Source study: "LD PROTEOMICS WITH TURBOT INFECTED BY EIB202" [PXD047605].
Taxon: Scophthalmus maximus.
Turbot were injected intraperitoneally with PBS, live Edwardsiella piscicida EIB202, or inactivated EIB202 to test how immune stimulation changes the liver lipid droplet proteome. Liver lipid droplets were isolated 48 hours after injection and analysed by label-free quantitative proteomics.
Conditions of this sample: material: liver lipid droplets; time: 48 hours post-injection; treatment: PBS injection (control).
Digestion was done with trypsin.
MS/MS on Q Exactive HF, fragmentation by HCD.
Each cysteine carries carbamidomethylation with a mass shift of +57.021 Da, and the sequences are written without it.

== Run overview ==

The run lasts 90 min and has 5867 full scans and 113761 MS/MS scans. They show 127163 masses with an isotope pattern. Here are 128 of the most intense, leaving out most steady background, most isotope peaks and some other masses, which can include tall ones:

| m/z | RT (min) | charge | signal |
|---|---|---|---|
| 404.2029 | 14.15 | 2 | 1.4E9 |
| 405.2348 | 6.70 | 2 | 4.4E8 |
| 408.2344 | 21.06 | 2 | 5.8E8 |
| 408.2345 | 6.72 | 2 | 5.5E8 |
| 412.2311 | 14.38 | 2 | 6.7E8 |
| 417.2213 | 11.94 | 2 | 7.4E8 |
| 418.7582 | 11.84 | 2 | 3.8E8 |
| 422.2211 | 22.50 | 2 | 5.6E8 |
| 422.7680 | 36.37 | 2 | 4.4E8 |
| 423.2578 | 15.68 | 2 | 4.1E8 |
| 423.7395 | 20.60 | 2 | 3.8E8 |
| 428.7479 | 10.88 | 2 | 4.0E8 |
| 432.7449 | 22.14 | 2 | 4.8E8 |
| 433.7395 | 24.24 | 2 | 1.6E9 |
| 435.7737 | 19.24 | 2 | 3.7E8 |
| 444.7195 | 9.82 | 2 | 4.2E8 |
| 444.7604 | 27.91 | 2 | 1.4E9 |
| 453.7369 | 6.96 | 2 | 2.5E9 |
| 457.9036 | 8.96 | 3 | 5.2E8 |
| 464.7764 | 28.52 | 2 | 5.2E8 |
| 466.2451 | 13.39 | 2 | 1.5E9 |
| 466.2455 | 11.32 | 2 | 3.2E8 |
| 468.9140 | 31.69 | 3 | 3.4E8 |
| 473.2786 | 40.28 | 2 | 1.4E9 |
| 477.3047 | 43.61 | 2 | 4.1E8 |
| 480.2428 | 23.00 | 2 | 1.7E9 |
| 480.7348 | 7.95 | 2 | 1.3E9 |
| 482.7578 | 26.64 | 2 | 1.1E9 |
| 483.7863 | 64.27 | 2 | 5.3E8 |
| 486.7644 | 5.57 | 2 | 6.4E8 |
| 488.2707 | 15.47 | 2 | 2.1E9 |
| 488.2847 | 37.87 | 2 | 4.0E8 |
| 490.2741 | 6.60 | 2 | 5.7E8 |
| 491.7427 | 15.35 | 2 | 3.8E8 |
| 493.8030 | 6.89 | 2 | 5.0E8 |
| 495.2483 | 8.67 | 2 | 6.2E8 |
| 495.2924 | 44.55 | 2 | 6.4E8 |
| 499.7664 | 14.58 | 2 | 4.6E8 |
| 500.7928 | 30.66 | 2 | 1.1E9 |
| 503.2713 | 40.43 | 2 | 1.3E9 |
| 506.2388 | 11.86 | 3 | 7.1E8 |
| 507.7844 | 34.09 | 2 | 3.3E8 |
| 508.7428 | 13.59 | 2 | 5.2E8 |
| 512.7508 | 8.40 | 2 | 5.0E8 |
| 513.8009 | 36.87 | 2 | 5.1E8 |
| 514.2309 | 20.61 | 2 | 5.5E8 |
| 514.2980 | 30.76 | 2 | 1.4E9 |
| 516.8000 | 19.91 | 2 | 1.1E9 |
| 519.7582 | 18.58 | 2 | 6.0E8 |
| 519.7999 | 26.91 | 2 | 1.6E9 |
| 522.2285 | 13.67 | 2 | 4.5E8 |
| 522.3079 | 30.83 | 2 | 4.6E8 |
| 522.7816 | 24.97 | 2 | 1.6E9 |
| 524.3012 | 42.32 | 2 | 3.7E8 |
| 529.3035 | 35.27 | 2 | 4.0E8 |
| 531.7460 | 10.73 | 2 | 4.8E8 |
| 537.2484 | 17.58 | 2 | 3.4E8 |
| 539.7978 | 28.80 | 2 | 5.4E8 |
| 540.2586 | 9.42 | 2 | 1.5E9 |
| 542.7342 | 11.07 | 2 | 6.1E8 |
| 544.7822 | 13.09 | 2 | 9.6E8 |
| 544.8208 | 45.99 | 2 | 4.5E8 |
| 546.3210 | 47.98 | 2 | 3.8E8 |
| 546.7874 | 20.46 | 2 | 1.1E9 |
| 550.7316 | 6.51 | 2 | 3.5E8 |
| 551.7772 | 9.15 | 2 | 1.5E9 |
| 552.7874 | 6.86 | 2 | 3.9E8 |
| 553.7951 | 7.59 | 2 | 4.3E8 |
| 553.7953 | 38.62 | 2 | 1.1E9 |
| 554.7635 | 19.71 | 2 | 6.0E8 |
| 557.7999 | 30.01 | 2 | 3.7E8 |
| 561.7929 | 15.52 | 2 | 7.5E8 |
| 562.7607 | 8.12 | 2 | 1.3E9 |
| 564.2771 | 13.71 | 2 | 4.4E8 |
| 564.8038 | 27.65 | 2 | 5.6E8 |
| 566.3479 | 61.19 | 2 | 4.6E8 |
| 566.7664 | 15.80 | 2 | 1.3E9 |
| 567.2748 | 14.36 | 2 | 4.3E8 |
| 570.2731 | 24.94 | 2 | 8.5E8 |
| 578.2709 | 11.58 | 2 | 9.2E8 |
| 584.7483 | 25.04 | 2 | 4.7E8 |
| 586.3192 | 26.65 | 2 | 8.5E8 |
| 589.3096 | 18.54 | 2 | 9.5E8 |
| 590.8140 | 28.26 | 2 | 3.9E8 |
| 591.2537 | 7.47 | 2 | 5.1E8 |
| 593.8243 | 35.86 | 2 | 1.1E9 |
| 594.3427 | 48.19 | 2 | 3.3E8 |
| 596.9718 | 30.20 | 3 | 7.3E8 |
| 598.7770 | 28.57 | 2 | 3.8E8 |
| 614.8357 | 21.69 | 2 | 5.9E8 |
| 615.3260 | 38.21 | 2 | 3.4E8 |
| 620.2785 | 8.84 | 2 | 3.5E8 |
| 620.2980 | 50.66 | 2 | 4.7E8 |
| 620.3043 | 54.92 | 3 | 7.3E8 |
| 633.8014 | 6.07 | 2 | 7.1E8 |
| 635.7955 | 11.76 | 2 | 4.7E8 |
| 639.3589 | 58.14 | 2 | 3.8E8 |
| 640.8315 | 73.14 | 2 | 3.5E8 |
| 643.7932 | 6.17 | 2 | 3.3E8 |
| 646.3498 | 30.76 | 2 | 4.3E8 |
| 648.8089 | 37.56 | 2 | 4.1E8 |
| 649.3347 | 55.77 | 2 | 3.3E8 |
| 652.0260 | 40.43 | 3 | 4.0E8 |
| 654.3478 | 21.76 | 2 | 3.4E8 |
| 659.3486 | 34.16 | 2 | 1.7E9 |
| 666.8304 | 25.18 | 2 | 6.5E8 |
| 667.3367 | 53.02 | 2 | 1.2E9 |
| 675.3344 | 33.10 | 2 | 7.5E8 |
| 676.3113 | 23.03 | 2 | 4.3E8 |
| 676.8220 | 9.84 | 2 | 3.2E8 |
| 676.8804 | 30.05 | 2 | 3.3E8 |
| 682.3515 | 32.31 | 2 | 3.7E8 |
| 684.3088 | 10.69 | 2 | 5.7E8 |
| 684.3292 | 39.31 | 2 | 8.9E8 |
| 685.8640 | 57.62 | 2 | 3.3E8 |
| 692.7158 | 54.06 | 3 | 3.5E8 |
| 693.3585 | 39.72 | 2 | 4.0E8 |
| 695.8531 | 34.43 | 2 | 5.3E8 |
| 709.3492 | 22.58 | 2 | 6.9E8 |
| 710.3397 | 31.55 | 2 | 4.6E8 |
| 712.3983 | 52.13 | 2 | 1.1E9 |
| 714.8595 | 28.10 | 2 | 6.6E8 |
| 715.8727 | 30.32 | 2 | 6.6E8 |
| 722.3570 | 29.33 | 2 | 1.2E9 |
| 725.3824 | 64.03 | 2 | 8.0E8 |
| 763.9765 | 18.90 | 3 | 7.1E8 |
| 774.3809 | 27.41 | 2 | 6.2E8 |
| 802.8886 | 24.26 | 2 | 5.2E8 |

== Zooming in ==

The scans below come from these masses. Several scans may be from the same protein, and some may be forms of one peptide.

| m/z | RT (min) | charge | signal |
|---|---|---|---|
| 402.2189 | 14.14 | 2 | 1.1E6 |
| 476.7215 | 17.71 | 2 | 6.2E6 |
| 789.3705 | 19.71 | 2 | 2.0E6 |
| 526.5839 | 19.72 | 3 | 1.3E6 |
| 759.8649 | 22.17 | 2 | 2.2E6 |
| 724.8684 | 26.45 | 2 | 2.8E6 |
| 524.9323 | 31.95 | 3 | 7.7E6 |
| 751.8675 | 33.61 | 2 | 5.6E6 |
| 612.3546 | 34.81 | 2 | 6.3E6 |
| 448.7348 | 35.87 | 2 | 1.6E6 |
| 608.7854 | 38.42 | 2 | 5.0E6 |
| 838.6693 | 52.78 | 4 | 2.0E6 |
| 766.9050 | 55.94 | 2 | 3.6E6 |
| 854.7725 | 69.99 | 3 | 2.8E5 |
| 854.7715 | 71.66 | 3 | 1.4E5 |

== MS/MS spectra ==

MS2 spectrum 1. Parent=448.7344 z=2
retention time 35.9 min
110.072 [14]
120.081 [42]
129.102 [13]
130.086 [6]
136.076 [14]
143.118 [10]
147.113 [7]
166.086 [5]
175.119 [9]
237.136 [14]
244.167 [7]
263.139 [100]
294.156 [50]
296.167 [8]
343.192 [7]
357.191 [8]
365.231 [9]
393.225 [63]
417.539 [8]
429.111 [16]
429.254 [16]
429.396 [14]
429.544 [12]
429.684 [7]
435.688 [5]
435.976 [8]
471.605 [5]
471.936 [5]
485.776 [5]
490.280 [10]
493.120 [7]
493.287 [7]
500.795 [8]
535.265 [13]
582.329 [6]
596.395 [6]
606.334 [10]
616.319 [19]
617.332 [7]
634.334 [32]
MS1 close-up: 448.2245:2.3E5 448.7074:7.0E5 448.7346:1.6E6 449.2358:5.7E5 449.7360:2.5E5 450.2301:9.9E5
Likeliest peptide: GVHVPGSPF
Certainty: 0.98
Protein: Putative filamin-B-like (SMAX5B_001091, A0A2U9BEA5)
Assignments: 166.086 y1, 263.139 y2, 294.156 b3, 393.225 b4, 490.280 b5, 634.334 b7, 616.319 b7-H2O, 357.191 b8-H2O++, 129.102 a2, 365.231 a4, 606.334 a7, 237.136 VH internal, 110.072 imm(H), 120.081 imm(F)

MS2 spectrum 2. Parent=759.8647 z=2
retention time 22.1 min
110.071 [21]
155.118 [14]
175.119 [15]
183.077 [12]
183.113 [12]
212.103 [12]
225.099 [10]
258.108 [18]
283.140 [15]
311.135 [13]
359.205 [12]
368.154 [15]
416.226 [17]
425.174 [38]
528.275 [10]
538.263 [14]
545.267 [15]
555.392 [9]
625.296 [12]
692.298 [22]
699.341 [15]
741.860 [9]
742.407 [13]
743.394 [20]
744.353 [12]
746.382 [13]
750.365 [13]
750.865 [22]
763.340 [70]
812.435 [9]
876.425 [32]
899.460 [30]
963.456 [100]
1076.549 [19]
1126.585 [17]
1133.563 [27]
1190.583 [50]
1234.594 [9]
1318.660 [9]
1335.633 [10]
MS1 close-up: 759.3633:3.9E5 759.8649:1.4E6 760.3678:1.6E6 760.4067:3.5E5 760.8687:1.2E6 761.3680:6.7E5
Likeliest peptide: EAGAGGLSIAM[Oxidation]EGPSR
Certainty: 0.99
Protein: Putative filamin-B-like (SMAX5B_001091, A0A2U9BEA5)
Assignments: 175.119 y1, 359.205 y3, 416.226 y4, 545.267 y5, 692.298 y6, 763.340 y7, 876.425 y8, 963.456 y9, 1076.549 y10, 1133.563 y11, 1190.583 y12, 258.108 b3, 699.341 y7-CH4SO, 899.460 y9-CH4SO, 1126.585 y12-CH4SO, 183.077 b2-H2O, 311.135 b4-H2O, 368.154 b5-H2O, 425.174 b6-H2O, 538.263 b7-H2O, 625.296 b8-H2O, 750.865 precursor-H2O++

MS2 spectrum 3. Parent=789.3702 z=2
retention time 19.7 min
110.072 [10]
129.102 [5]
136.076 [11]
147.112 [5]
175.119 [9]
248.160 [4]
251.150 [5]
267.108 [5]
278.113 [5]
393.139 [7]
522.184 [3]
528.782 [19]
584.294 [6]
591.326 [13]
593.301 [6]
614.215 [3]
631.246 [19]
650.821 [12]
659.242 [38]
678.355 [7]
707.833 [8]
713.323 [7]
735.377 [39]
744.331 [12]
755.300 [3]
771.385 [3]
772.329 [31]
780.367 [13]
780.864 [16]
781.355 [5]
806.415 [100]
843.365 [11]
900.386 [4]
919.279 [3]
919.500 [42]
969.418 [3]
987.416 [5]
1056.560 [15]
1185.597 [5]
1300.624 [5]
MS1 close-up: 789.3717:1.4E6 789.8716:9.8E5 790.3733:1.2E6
Likeliest peptide: YNDEHIAGSPFTAR
Certainty: 0.99
Protein: Putative filamin-B-like (SMAX5B_001091, A0A2U9BEA5)
Assignments: 175.119 y1, 591.326 y5, 678.355 y6, 735.377 y7, 806.415 y8, 919.500 y9, 1056.560 y10, 528.782 y10++, 1185.597 y11, 593.301 y11++, 1300.624 y12, 650.821 y12++, 707.833 y13++, 278.113 b2, 393.139 b3, 522.184 b4, 659.242 b5, 772.329 b6, 843.365 b7, 900.386 b8, 987.416 b9, 584.294 y11-H2O++, 755.300 b6-NH3, 969.418 b9-H2O, 631.246 a5, 744.331 a6, 780.367 precursor-H2O++, 780.864 precursor-NH3++, 251.150 HI internal, 267.108 EH internal, 110.072 imm(H), 136.076 imm(Y)

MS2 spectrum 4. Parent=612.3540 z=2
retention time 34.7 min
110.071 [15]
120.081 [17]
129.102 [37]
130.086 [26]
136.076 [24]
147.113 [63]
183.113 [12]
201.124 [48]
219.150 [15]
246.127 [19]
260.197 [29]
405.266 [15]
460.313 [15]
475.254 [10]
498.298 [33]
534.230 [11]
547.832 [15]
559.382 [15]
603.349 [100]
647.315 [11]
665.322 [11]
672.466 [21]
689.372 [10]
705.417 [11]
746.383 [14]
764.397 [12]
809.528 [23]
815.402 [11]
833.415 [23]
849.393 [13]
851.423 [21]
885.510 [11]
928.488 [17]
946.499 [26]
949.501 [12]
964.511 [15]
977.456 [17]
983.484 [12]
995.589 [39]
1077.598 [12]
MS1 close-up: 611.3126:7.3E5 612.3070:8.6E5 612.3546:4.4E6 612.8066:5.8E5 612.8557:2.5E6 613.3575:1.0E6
Likeliest peptide: EVGEHLVSILK
Certainty: 0.99
Protein: Putative filamin-B-like (SMAX5B_001091, A0A2U9BEA5)
Assignments: 147.113 y1, 260.197 y2, 460.313 y4, 559.382 y5, 672.466 y6, 809.528 y7, 405.266 y7++, 995.589 y9, 498.298 y9++, 547.832 y10++, 665.322 b6, 764.397 b7, 851.423 b8, 964.511 b9, 1077.598 b10, 129.102 y1-H2O, 130.086 y1-NH3, 534.230 b5-H2O, 647.315 b6-H2O, 746.383 b7-H2O, 833.415 b8-H2O, 946.499 b9-H2O, 201.124 a2, 603.349 precursor-H2O++, 110.071 imm(H)

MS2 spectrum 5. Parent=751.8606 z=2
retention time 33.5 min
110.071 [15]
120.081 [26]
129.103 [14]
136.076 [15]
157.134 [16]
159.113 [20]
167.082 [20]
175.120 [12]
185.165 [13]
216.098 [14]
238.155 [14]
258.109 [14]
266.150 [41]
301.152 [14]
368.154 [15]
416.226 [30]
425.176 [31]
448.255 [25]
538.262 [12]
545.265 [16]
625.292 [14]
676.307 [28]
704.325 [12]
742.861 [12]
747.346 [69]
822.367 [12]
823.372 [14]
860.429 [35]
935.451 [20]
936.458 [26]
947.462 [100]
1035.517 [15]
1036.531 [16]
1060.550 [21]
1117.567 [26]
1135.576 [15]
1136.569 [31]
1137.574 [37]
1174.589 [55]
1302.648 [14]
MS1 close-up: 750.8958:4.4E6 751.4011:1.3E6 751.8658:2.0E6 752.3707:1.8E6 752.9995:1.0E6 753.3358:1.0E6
Against scan 2, this peptide measures about 16.01 Da lighter. Recurring here: scan 2's b3, y1, y4 and y5. Moved by the same mass: that scan's y7 to 747.346, y8 to 860.429, y9 to 947.462, y10 to 1060.550, y11 to 1117.567.
Likeliest peptide: EAGAGGLSIAMEGPSR
Certainty: 0.90
Protein: Putative filamin-B-like (SMAX5B_001091, A0A2U9BEA5)
Assignments: 175.120 y1, 416.226 y4, 545.265 y5, 676.307 y6, 747.346 y7, 860.429 y8, 947.462 y9, 1060.550 y10, 1117.567 y11, 1174.589 y12, 1302.648 y14, 258.109 b3, 368.154 b5-H2O, 425.176 b6-H2O, 538.262 b7-H2O, 625.292 b8-H2O, 742.861 precursor-H2O++

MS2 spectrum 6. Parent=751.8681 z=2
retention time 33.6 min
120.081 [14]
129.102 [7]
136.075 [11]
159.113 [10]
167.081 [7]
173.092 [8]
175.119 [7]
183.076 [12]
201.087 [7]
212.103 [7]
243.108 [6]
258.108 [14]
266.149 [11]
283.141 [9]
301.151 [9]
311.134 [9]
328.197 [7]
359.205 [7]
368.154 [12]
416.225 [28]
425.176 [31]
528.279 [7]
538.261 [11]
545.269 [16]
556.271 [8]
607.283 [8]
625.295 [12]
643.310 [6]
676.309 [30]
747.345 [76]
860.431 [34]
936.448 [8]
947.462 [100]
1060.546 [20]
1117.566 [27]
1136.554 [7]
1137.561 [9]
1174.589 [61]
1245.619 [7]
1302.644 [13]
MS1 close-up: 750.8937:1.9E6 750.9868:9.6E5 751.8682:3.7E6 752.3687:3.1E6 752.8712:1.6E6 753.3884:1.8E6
The same precursor as scan 5 and at about the same time. Shared peaks include scan 5's y6, y7, y8, y9, y10, y11, y12 and y14.
Likeliest peptide: EAGAGGLSIAMEGPSR
Certainty: 0.99
Protein: Putative filamin-B-like (SMAX5B_001091, A0A2U9BEA5)
Assignments: 175.119 y1, 359.205 y3, 416.225 y4, 545.269 y5, 676.309 y6, 747.345 y7, 860.431 y8, 947.462 y9, 1060.546 y10, 1117.566 y11, 1174.589 y12, 1245.619 y13, 1302.644 y14, 201.087 b2, 258.108 b3, 556.271 b7, 643.310 b8, 183.076 b2-H2O, 311.134 b4-H2O, 368.154 b5-H2O, 425.176 b6-H2O, 538.261 b7-H2O, 625.295 b8-H2O, 173.092 a2, 528.279 a7, 243.108 GAGG internal

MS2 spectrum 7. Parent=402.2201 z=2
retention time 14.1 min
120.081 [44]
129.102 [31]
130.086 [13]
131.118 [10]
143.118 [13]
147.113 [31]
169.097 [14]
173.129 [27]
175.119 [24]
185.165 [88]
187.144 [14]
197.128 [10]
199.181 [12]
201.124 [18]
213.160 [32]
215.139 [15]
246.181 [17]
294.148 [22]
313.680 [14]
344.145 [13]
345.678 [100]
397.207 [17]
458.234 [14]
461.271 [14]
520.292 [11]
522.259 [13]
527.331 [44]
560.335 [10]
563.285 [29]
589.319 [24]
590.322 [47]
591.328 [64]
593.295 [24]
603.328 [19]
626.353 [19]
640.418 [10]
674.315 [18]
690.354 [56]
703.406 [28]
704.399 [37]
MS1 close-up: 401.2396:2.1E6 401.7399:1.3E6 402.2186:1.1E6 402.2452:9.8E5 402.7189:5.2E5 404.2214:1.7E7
Likeliest peptide: IPALDM[Oxidation]K
Certainty: 0.99
Protein: Putative filamin-B-like (SMAX5B_001091, A0A2U9BEA5)
Assignments: 147.113 y1, 294.148 y2, 522.259 y4, 593.295 y5, 690.354 y6, 345.678 y6++, 129.102 y1-H2O, 130.086 y1-NH3, 626.353 y6-CH4SO, 313.680 y6-CH4SO++, 397.207 PALD internal

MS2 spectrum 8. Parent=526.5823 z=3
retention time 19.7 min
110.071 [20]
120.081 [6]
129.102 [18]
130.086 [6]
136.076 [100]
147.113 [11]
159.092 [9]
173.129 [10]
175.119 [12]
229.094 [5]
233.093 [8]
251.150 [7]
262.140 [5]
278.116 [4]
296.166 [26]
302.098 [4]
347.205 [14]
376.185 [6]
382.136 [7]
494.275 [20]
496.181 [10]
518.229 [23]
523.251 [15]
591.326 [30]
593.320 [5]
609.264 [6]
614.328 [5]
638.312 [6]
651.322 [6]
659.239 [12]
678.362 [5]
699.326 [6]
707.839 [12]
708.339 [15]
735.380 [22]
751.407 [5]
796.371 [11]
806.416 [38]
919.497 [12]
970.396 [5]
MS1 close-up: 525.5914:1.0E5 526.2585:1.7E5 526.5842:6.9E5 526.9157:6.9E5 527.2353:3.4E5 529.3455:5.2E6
Same neutral mass as scan 3, in a different charge state and at about the same time. Recurring here: scan 3's b5, y1, y5, y6, y7, y8, y9 and y13++.
Likeliest peptide: YNDEHIAGSPFTAR
Certainty: 0.99
Protein: Putative filamin-B-like (SMAX5B_001091, A0A2U9BEA5)
Assignments: 175.119 y1, 347.205 y3, 494.275 y4, 591.326 y5, 296.166 y5++, 678.362 y6, 735.380 y7, 806.416 y8, 919.497 y9, 707.839 y13++, 278.116 b2, 659.239 b5, 699.326 y13-NH3++, 970.396 b9-NH3, 251.150 HI internal, 382.136 DEH internal, 496.181 NDEH internal, 110.071 imm(H), 120.081 imm(F), 136.076 imm(Y), 708.339 y13++ 13C

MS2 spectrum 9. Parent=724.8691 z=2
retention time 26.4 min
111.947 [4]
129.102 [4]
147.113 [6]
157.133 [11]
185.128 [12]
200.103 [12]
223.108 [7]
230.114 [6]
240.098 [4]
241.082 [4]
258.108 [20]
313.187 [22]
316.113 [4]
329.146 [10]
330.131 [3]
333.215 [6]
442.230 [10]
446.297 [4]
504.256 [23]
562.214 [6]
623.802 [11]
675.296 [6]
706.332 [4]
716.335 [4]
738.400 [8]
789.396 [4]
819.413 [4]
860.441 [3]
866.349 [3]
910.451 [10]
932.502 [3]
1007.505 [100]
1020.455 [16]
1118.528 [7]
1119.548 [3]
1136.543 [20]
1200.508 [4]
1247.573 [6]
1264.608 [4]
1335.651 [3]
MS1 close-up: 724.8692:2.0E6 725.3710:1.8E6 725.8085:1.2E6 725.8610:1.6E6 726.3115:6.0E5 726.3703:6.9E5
Likeliest peptide: IAQEPGDYEISVK
Certainty: 0.99
Protein: Putative filamin-B-like (SMAX5B_001091, A0A2U9BEA5)
Assignments: 147.113 y1, 333.215 y3, 446.297 y4, 738.400 y6, 910.451 y8, 1007.505 y9, 504.256 y9++, 1136.543 y10, 1264.608 y11, 1335.651 y12, 185.128 b2, 313.187 b3, 442.230 b4, 129.102 y1-H2O, 1118.528 y10-H2O, 1247.573 y11-NH3, 623.802 y11-H2O++, 157.133 a2, 200.103 AQ internal, 230.114 QE-CO internal, 240.098 QE-H2O internal, 258.108 QE internal, 329.146 AQE internal, 562.214 PGDYE internal, 675.296 PGDYEI internal

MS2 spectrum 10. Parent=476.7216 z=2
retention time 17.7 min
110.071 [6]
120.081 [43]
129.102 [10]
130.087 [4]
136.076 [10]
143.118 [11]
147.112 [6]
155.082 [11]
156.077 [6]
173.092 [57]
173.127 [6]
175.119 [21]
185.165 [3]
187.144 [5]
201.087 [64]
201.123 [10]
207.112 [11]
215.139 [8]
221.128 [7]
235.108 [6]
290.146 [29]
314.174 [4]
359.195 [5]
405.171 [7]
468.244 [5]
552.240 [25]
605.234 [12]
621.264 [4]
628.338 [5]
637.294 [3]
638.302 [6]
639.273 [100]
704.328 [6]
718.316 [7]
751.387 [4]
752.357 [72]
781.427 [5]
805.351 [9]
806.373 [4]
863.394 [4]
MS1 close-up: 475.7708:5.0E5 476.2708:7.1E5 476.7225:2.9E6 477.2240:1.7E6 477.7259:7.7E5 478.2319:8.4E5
Likeliest peptide: AEISFDDR
Certainty: 0.99
Protein: Putative filamin-B-like (SMAX5B_001091, A0A2U9BEA5)
Assignments: 175.119 y1, 290.146 y2, 405.171 y3, 552.240 y4, 639.273 y5, 752.357 y6, 201.087 b2, 314.174 b3, 621.264 y5-H2O, 863.394 y7-H2O, 173.092 a2, 173.127 IS-CO internal, 201.123 IS internal, 207.112 SF-CO internal, 235.108 SF internal, 120.081 imm(F)

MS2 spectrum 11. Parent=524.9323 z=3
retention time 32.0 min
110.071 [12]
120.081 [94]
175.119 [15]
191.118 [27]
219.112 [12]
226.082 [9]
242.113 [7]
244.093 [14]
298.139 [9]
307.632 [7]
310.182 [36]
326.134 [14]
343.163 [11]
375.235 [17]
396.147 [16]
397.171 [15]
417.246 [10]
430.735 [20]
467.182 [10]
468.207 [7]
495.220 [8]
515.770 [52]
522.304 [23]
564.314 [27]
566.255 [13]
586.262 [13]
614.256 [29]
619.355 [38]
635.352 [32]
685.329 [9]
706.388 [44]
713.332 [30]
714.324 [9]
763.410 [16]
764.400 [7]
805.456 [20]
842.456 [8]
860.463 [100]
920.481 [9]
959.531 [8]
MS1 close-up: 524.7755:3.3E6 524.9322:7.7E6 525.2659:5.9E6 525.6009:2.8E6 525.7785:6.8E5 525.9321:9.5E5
Likeliest peptide: FAEEHVPGSPFTVR
Certainty: 0.99
Protein: Putative filamin-B-like (SMAX5B_001091, A0A2U9BEA5)
Assignments: 175.119 y1, 375.235 y3, 522.304 y4, 619.355 y5, 310.182 y5++, 706.388 y6, 763.410 y7, 860.463 y8, 430.735 y8++, 959.531 y9, 219.112 b2, 614.256 b5, 307.632 b5++, 713.332 b6, 842.456 y8-H2O, 191.118 a2, 586.262 a5, 685.329 a6, 242.113 PGS internal, 495.220 EEHV internal, 110.071 imm(H), 120.081 imm(F)
Apparently also in the isolation window: QDVAAFIER (2+), giving 244.093 b2, 343.163 b3, 417.246 y3, 564.314 y4, 635.352 y5, 805.456 y7, 920.481 y8

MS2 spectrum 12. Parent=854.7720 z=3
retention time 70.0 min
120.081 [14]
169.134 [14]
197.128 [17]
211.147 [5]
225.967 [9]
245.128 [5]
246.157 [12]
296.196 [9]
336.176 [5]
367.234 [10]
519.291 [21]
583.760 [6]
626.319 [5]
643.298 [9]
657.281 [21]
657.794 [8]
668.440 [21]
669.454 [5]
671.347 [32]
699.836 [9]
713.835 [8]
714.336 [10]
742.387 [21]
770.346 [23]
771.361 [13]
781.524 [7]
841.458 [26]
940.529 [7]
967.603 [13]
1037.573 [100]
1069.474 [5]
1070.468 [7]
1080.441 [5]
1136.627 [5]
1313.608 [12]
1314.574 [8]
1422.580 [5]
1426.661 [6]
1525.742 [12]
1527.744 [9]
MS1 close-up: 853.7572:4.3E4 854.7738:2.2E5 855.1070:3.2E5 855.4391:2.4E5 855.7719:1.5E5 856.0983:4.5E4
Likeliest peptide: FN[Deamidated]EQHIPDSPFLVPVVAPVNDAR
Certainty: 0.90
Next best: FNEQ[Deamidated]HIPDSPFLVPVVAPVNDAR (confidence 0.05)
Protein: Putative filamin-B-like (SMAX5B_001091, A0A2U9BEA5)
Assignments (first sequence): 246.157 y2, 671.347 y6, 336.176 y6++, 742.387 y7, 841.458 y8, 940.529 y9, 1037.573 y10, 519.291 y10++, 1136.627 y11, 770.346 b6, 1069.474 b9, 583.760 b10++, 657.281 b11++, 1426.661 b12, 713.835 b12++, 1525.742 b13, 169.134 VP-CO internal, 197.128 VP internal, 245.128 PF internal, 296.196 VPV internal, 367.234 PVVA internal, 120.081 imm(F), 714.336 b12++ 13C, 1070.468 b9 13C

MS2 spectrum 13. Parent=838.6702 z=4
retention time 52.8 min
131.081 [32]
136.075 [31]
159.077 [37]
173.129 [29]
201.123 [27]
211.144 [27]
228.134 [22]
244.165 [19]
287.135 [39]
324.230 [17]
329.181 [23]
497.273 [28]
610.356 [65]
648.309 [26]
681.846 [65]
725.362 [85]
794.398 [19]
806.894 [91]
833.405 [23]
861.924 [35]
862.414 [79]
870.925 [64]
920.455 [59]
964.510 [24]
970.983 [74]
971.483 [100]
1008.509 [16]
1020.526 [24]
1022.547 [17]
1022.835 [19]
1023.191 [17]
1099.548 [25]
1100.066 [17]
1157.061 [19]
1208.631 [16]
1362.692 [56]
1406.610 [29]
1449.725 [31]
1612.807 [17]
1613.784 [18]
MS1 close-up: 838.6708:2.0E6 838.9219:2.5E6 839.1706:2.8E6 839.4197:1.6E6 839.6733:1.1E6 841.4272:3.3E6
Likeliest peptide: SAQPLISDNLDGTVTVQYSPTEAGLHEMHIK
Certainty: 0.99
Protein: Putative filamin-B-like (SMAX5B_001091, A0A2U9BEA5)
Assignments: 794.398 y6, 964.510 y8, 1362.692 y12, 681.846 y12++, 1449.725 y13, 725.362 y13++, 806.894 y14++, 870.925 y15++, 920.455 y16++, 970.983 y17++, 1020.526 y18++, 1099.548 y20++, 1157.061 y21++, 159.077 b2, 287.135 b3, 497.273 b5, 610.356 b6, 861.924 y15-H2O++, 862.414 y15-NH3++, 131.081 a2, 173.129 IS-CO internal, 201.123 IS internal, 211.144 PL internal, 228.134 NL internal, 324.230 PLI internal, 329.181 TVQ internal, 136.075 imm(Y), 971.483 y17++ 13C

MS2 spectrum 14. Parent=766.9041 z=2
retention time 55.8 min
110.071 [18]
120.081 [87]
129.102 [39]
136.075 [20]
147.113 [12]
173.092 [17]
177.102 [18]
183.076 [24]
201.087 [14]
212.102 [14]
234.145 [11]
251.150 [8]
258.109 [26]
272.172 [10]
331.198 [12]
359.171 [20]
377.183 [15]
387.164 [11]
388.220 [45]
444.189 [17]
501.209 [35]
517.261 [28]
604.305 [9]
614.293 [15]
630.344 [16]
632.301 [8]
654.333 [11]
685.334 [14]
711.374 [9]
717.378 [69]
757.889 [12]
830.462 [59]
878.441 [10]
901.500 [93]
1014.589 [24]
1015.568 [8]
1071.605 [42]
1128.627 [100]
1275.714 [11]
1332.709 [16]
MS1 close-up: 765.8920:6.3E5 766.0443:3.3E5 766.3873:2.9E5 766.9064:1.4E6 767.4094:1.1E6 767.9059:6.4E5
Likeliest peptide: EAGFGGLALSIEGPSK
Certainty: 0.99
Protein: Putative filamin-B-like (SMAX5B_001091, A0A2U9BEA5)
Assignments: 147.113 y1, 234.145 y2, 331.198 y3, 388.220 y4, 517.261 y5, 630.344 y6, 717.378 y7, 830.462 y8, 901.500 y9, 1014.589 y10, 1071.605 y11, 1128.627 y12, 1332.709 y14, 201.087 b2, 258.109 b3, 632.301 b7, 129.102 y1-H2O, 183.076 b2-H2O, 387.164 b4-H2O, 444.189 b5-H2O, 501.209 b6-H2O, 614.293 b7-H2O, 685.334 b8-H2O, 173.092 a2, 120.081 imm(F)

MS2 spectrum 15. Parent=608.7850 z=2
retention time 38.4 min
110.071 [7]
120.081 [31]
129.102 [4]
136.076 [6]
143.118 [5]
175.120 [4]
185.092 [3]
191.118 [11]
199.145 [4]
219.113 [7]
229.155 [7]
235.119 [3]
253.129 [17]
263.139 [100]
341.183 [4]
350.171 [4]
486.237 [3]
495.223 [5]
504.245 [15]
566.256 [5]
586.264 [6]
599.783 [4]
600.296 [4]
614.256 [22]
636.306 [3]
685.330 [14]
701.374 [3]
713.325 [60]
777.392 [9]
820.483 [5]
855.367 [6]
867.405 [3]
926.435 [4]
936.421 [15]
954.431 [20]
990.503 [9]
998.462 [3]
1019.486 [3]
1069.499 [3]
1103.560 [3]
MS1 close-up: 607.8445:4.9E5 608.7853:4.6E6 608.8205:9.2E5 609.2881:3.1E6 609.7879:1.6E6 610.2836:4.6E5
Relative to scan 11, the neutral mass is about 356.22 Da lighter. Shared peaks include scan 11's b2, b5 and b6. Moved by the same mass: that scan's y5 to 263.139 (y2 here), y6 to 350.171 (y3 here), y8 to 504.245 (y5 here).
Likeliest peptide: FAEEHVPGSPF
Certainty: 0.99
Protein: Putative filamin-B-like (SMAX5B_001091, A0A2U9BEA5)
Assignments: 263.139 y2, 350.171 y3, 504.245 y5, 998.462 y9, 1069.499 y10, 219.113 b2, 614.256 b5, 713.325 b6, 867.405 b8, 954.431 b9, 486.237 y5-H2O, 936.421 b9-H2O, 191.118 a2, 586.264 a5, 685.330 a6, 926.435 a9, 599.783 precursor-H2O++, 185.092 SP internal, 341.183 VPGS internal, 495.223 EEHV internal, 110.071 imm(H), 120.081 imm(F)

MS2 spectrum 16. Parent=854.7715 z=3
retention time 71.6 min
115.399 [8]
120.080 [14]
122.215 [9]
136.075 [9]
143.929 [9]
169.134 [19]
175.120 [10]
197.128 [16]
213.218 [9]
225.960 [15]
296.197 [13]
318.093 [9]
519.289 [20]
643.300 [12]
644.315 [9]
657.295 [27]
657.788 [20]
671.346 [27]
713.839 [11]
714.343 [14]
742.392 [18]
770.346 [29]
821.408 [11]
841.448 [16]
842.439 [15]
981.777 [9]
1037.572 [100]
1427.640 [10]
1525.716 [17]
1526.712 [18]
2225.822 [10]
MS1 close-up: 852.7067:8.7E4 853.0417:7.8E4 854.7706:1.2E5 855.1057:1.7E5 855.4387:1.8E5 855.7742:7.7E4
Same precursor as scan 12, but 2 min later. Recurring here: scan 12's b11++, b12++, b13, y6, y7, y8, y10 and y10++.
Likeliest peptide: FN[Deamidated]EQHIPDSPFLVPVVAPVNDAR
Certainty: 0.80
Next best: FNEQ[Deamidated]HIPDSPFLVPVVAPVNDAR (confidence 0.05)
Protein: Putative filamin-B-like (SMAX5B_001091, A0A2U9BEA5)
Assignments (first sequence): 175.120 y1, 671.346 y6, 742.392 y7, 841.448 y8, 1037.572 y10, 519.289 y10++, 770.346 b6, 657.295 b11++, 713.839 b12++, 1525.716 b13, 169.134 VP-CO internal, 197.128 VP internal, 296.197 VPV internal, 120.080 imm(F), 714.343 b12++ 13C, 1526.712 b13 13C

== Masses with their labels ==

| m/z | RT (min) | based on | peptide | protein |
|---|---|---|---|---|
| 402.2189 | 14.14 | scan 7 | IPALDM[Oxidation]K | Putative filamin-B-like (A0A2U9BEA5) |
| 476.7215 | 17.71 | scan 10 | AEISFDDR | Putative filamin-B-like (A0A2U9BEA5) |
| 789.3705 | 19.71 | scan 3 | YNDEHIAGSPFTAR | Putative filamin-B-like (A0A2U9BEA5) |
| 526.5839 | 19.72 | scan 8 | YNDEHIAGSPFTAR | Putative filamin-B-like (A0A2U9BEA5) |
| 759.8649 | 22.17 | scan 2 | EAGAGGLSIAM[Oxidation]EGPSR | Putative filamin-B-like (A0A2U9BEA5) |
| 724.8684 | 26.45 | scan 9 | IAQEPGDYEISVK | Putative filamin-B-like (A0A2U9BEA5) |
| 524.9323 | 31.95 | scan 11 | FAEEHVPGSPFTVR | Putative filamin-B-like (A0A2U9BEA5) |
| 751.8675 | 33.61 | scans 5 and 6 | EAGAGGLSIAMEGPSR | Putative filamin-B-like (A0A2U9BEA5) |
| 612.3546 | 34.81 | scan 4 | EVGEHLVSILK | Putative filamin-B-like (A0A2U9BEA5) |
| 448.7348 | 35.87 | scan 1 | GVHVPGSPF | Putative filamin-B-like (A0A2U9BEA5) |
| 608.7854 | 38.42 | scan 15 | FAEEHVPGSPF | Putative filamin-B-like (A0A2U9BEA5) |
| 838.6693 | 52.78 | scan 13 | SAQPLISDNLDGTVTVQYSPTEAGLHEMHIK | Putative filamin-B-like (A0A2U9BEA5) |
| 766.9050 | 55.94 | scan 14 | EAGFGGLALSIEGPSK | Putative filamin-B-like (A0A2U9BEA5) |
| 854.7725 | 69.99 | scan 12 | FN[Deamidated]EQHIPDSPFLVPVVAPVNDAR (site uncertain) | Putative filamin-B-like (A0A2U9BEA5) |
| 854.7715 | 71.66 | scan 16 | FN[Deamidated]EQHIPDSPFLVPVVAPVNDAR (site uncertain) | Putative filamin-B-like (A0A2U9BEA5) |

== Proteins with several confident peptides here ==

- Scans 1, 2, 3, 4, 5, 6, 7, 8, 9, 10, 11, 12, 13, 14, 15 and 16: 12 peptides of Putative filamin-B-like (SMAX5B_001091, A0A2U9BEA5). These scans cover residues 1778-1808, 1901-1914, 1939-1949, 1998-2013, 2044-2057, 2090-2096, 2142-2150, 2189-2212 and 2222-2257 of its 2574 residues.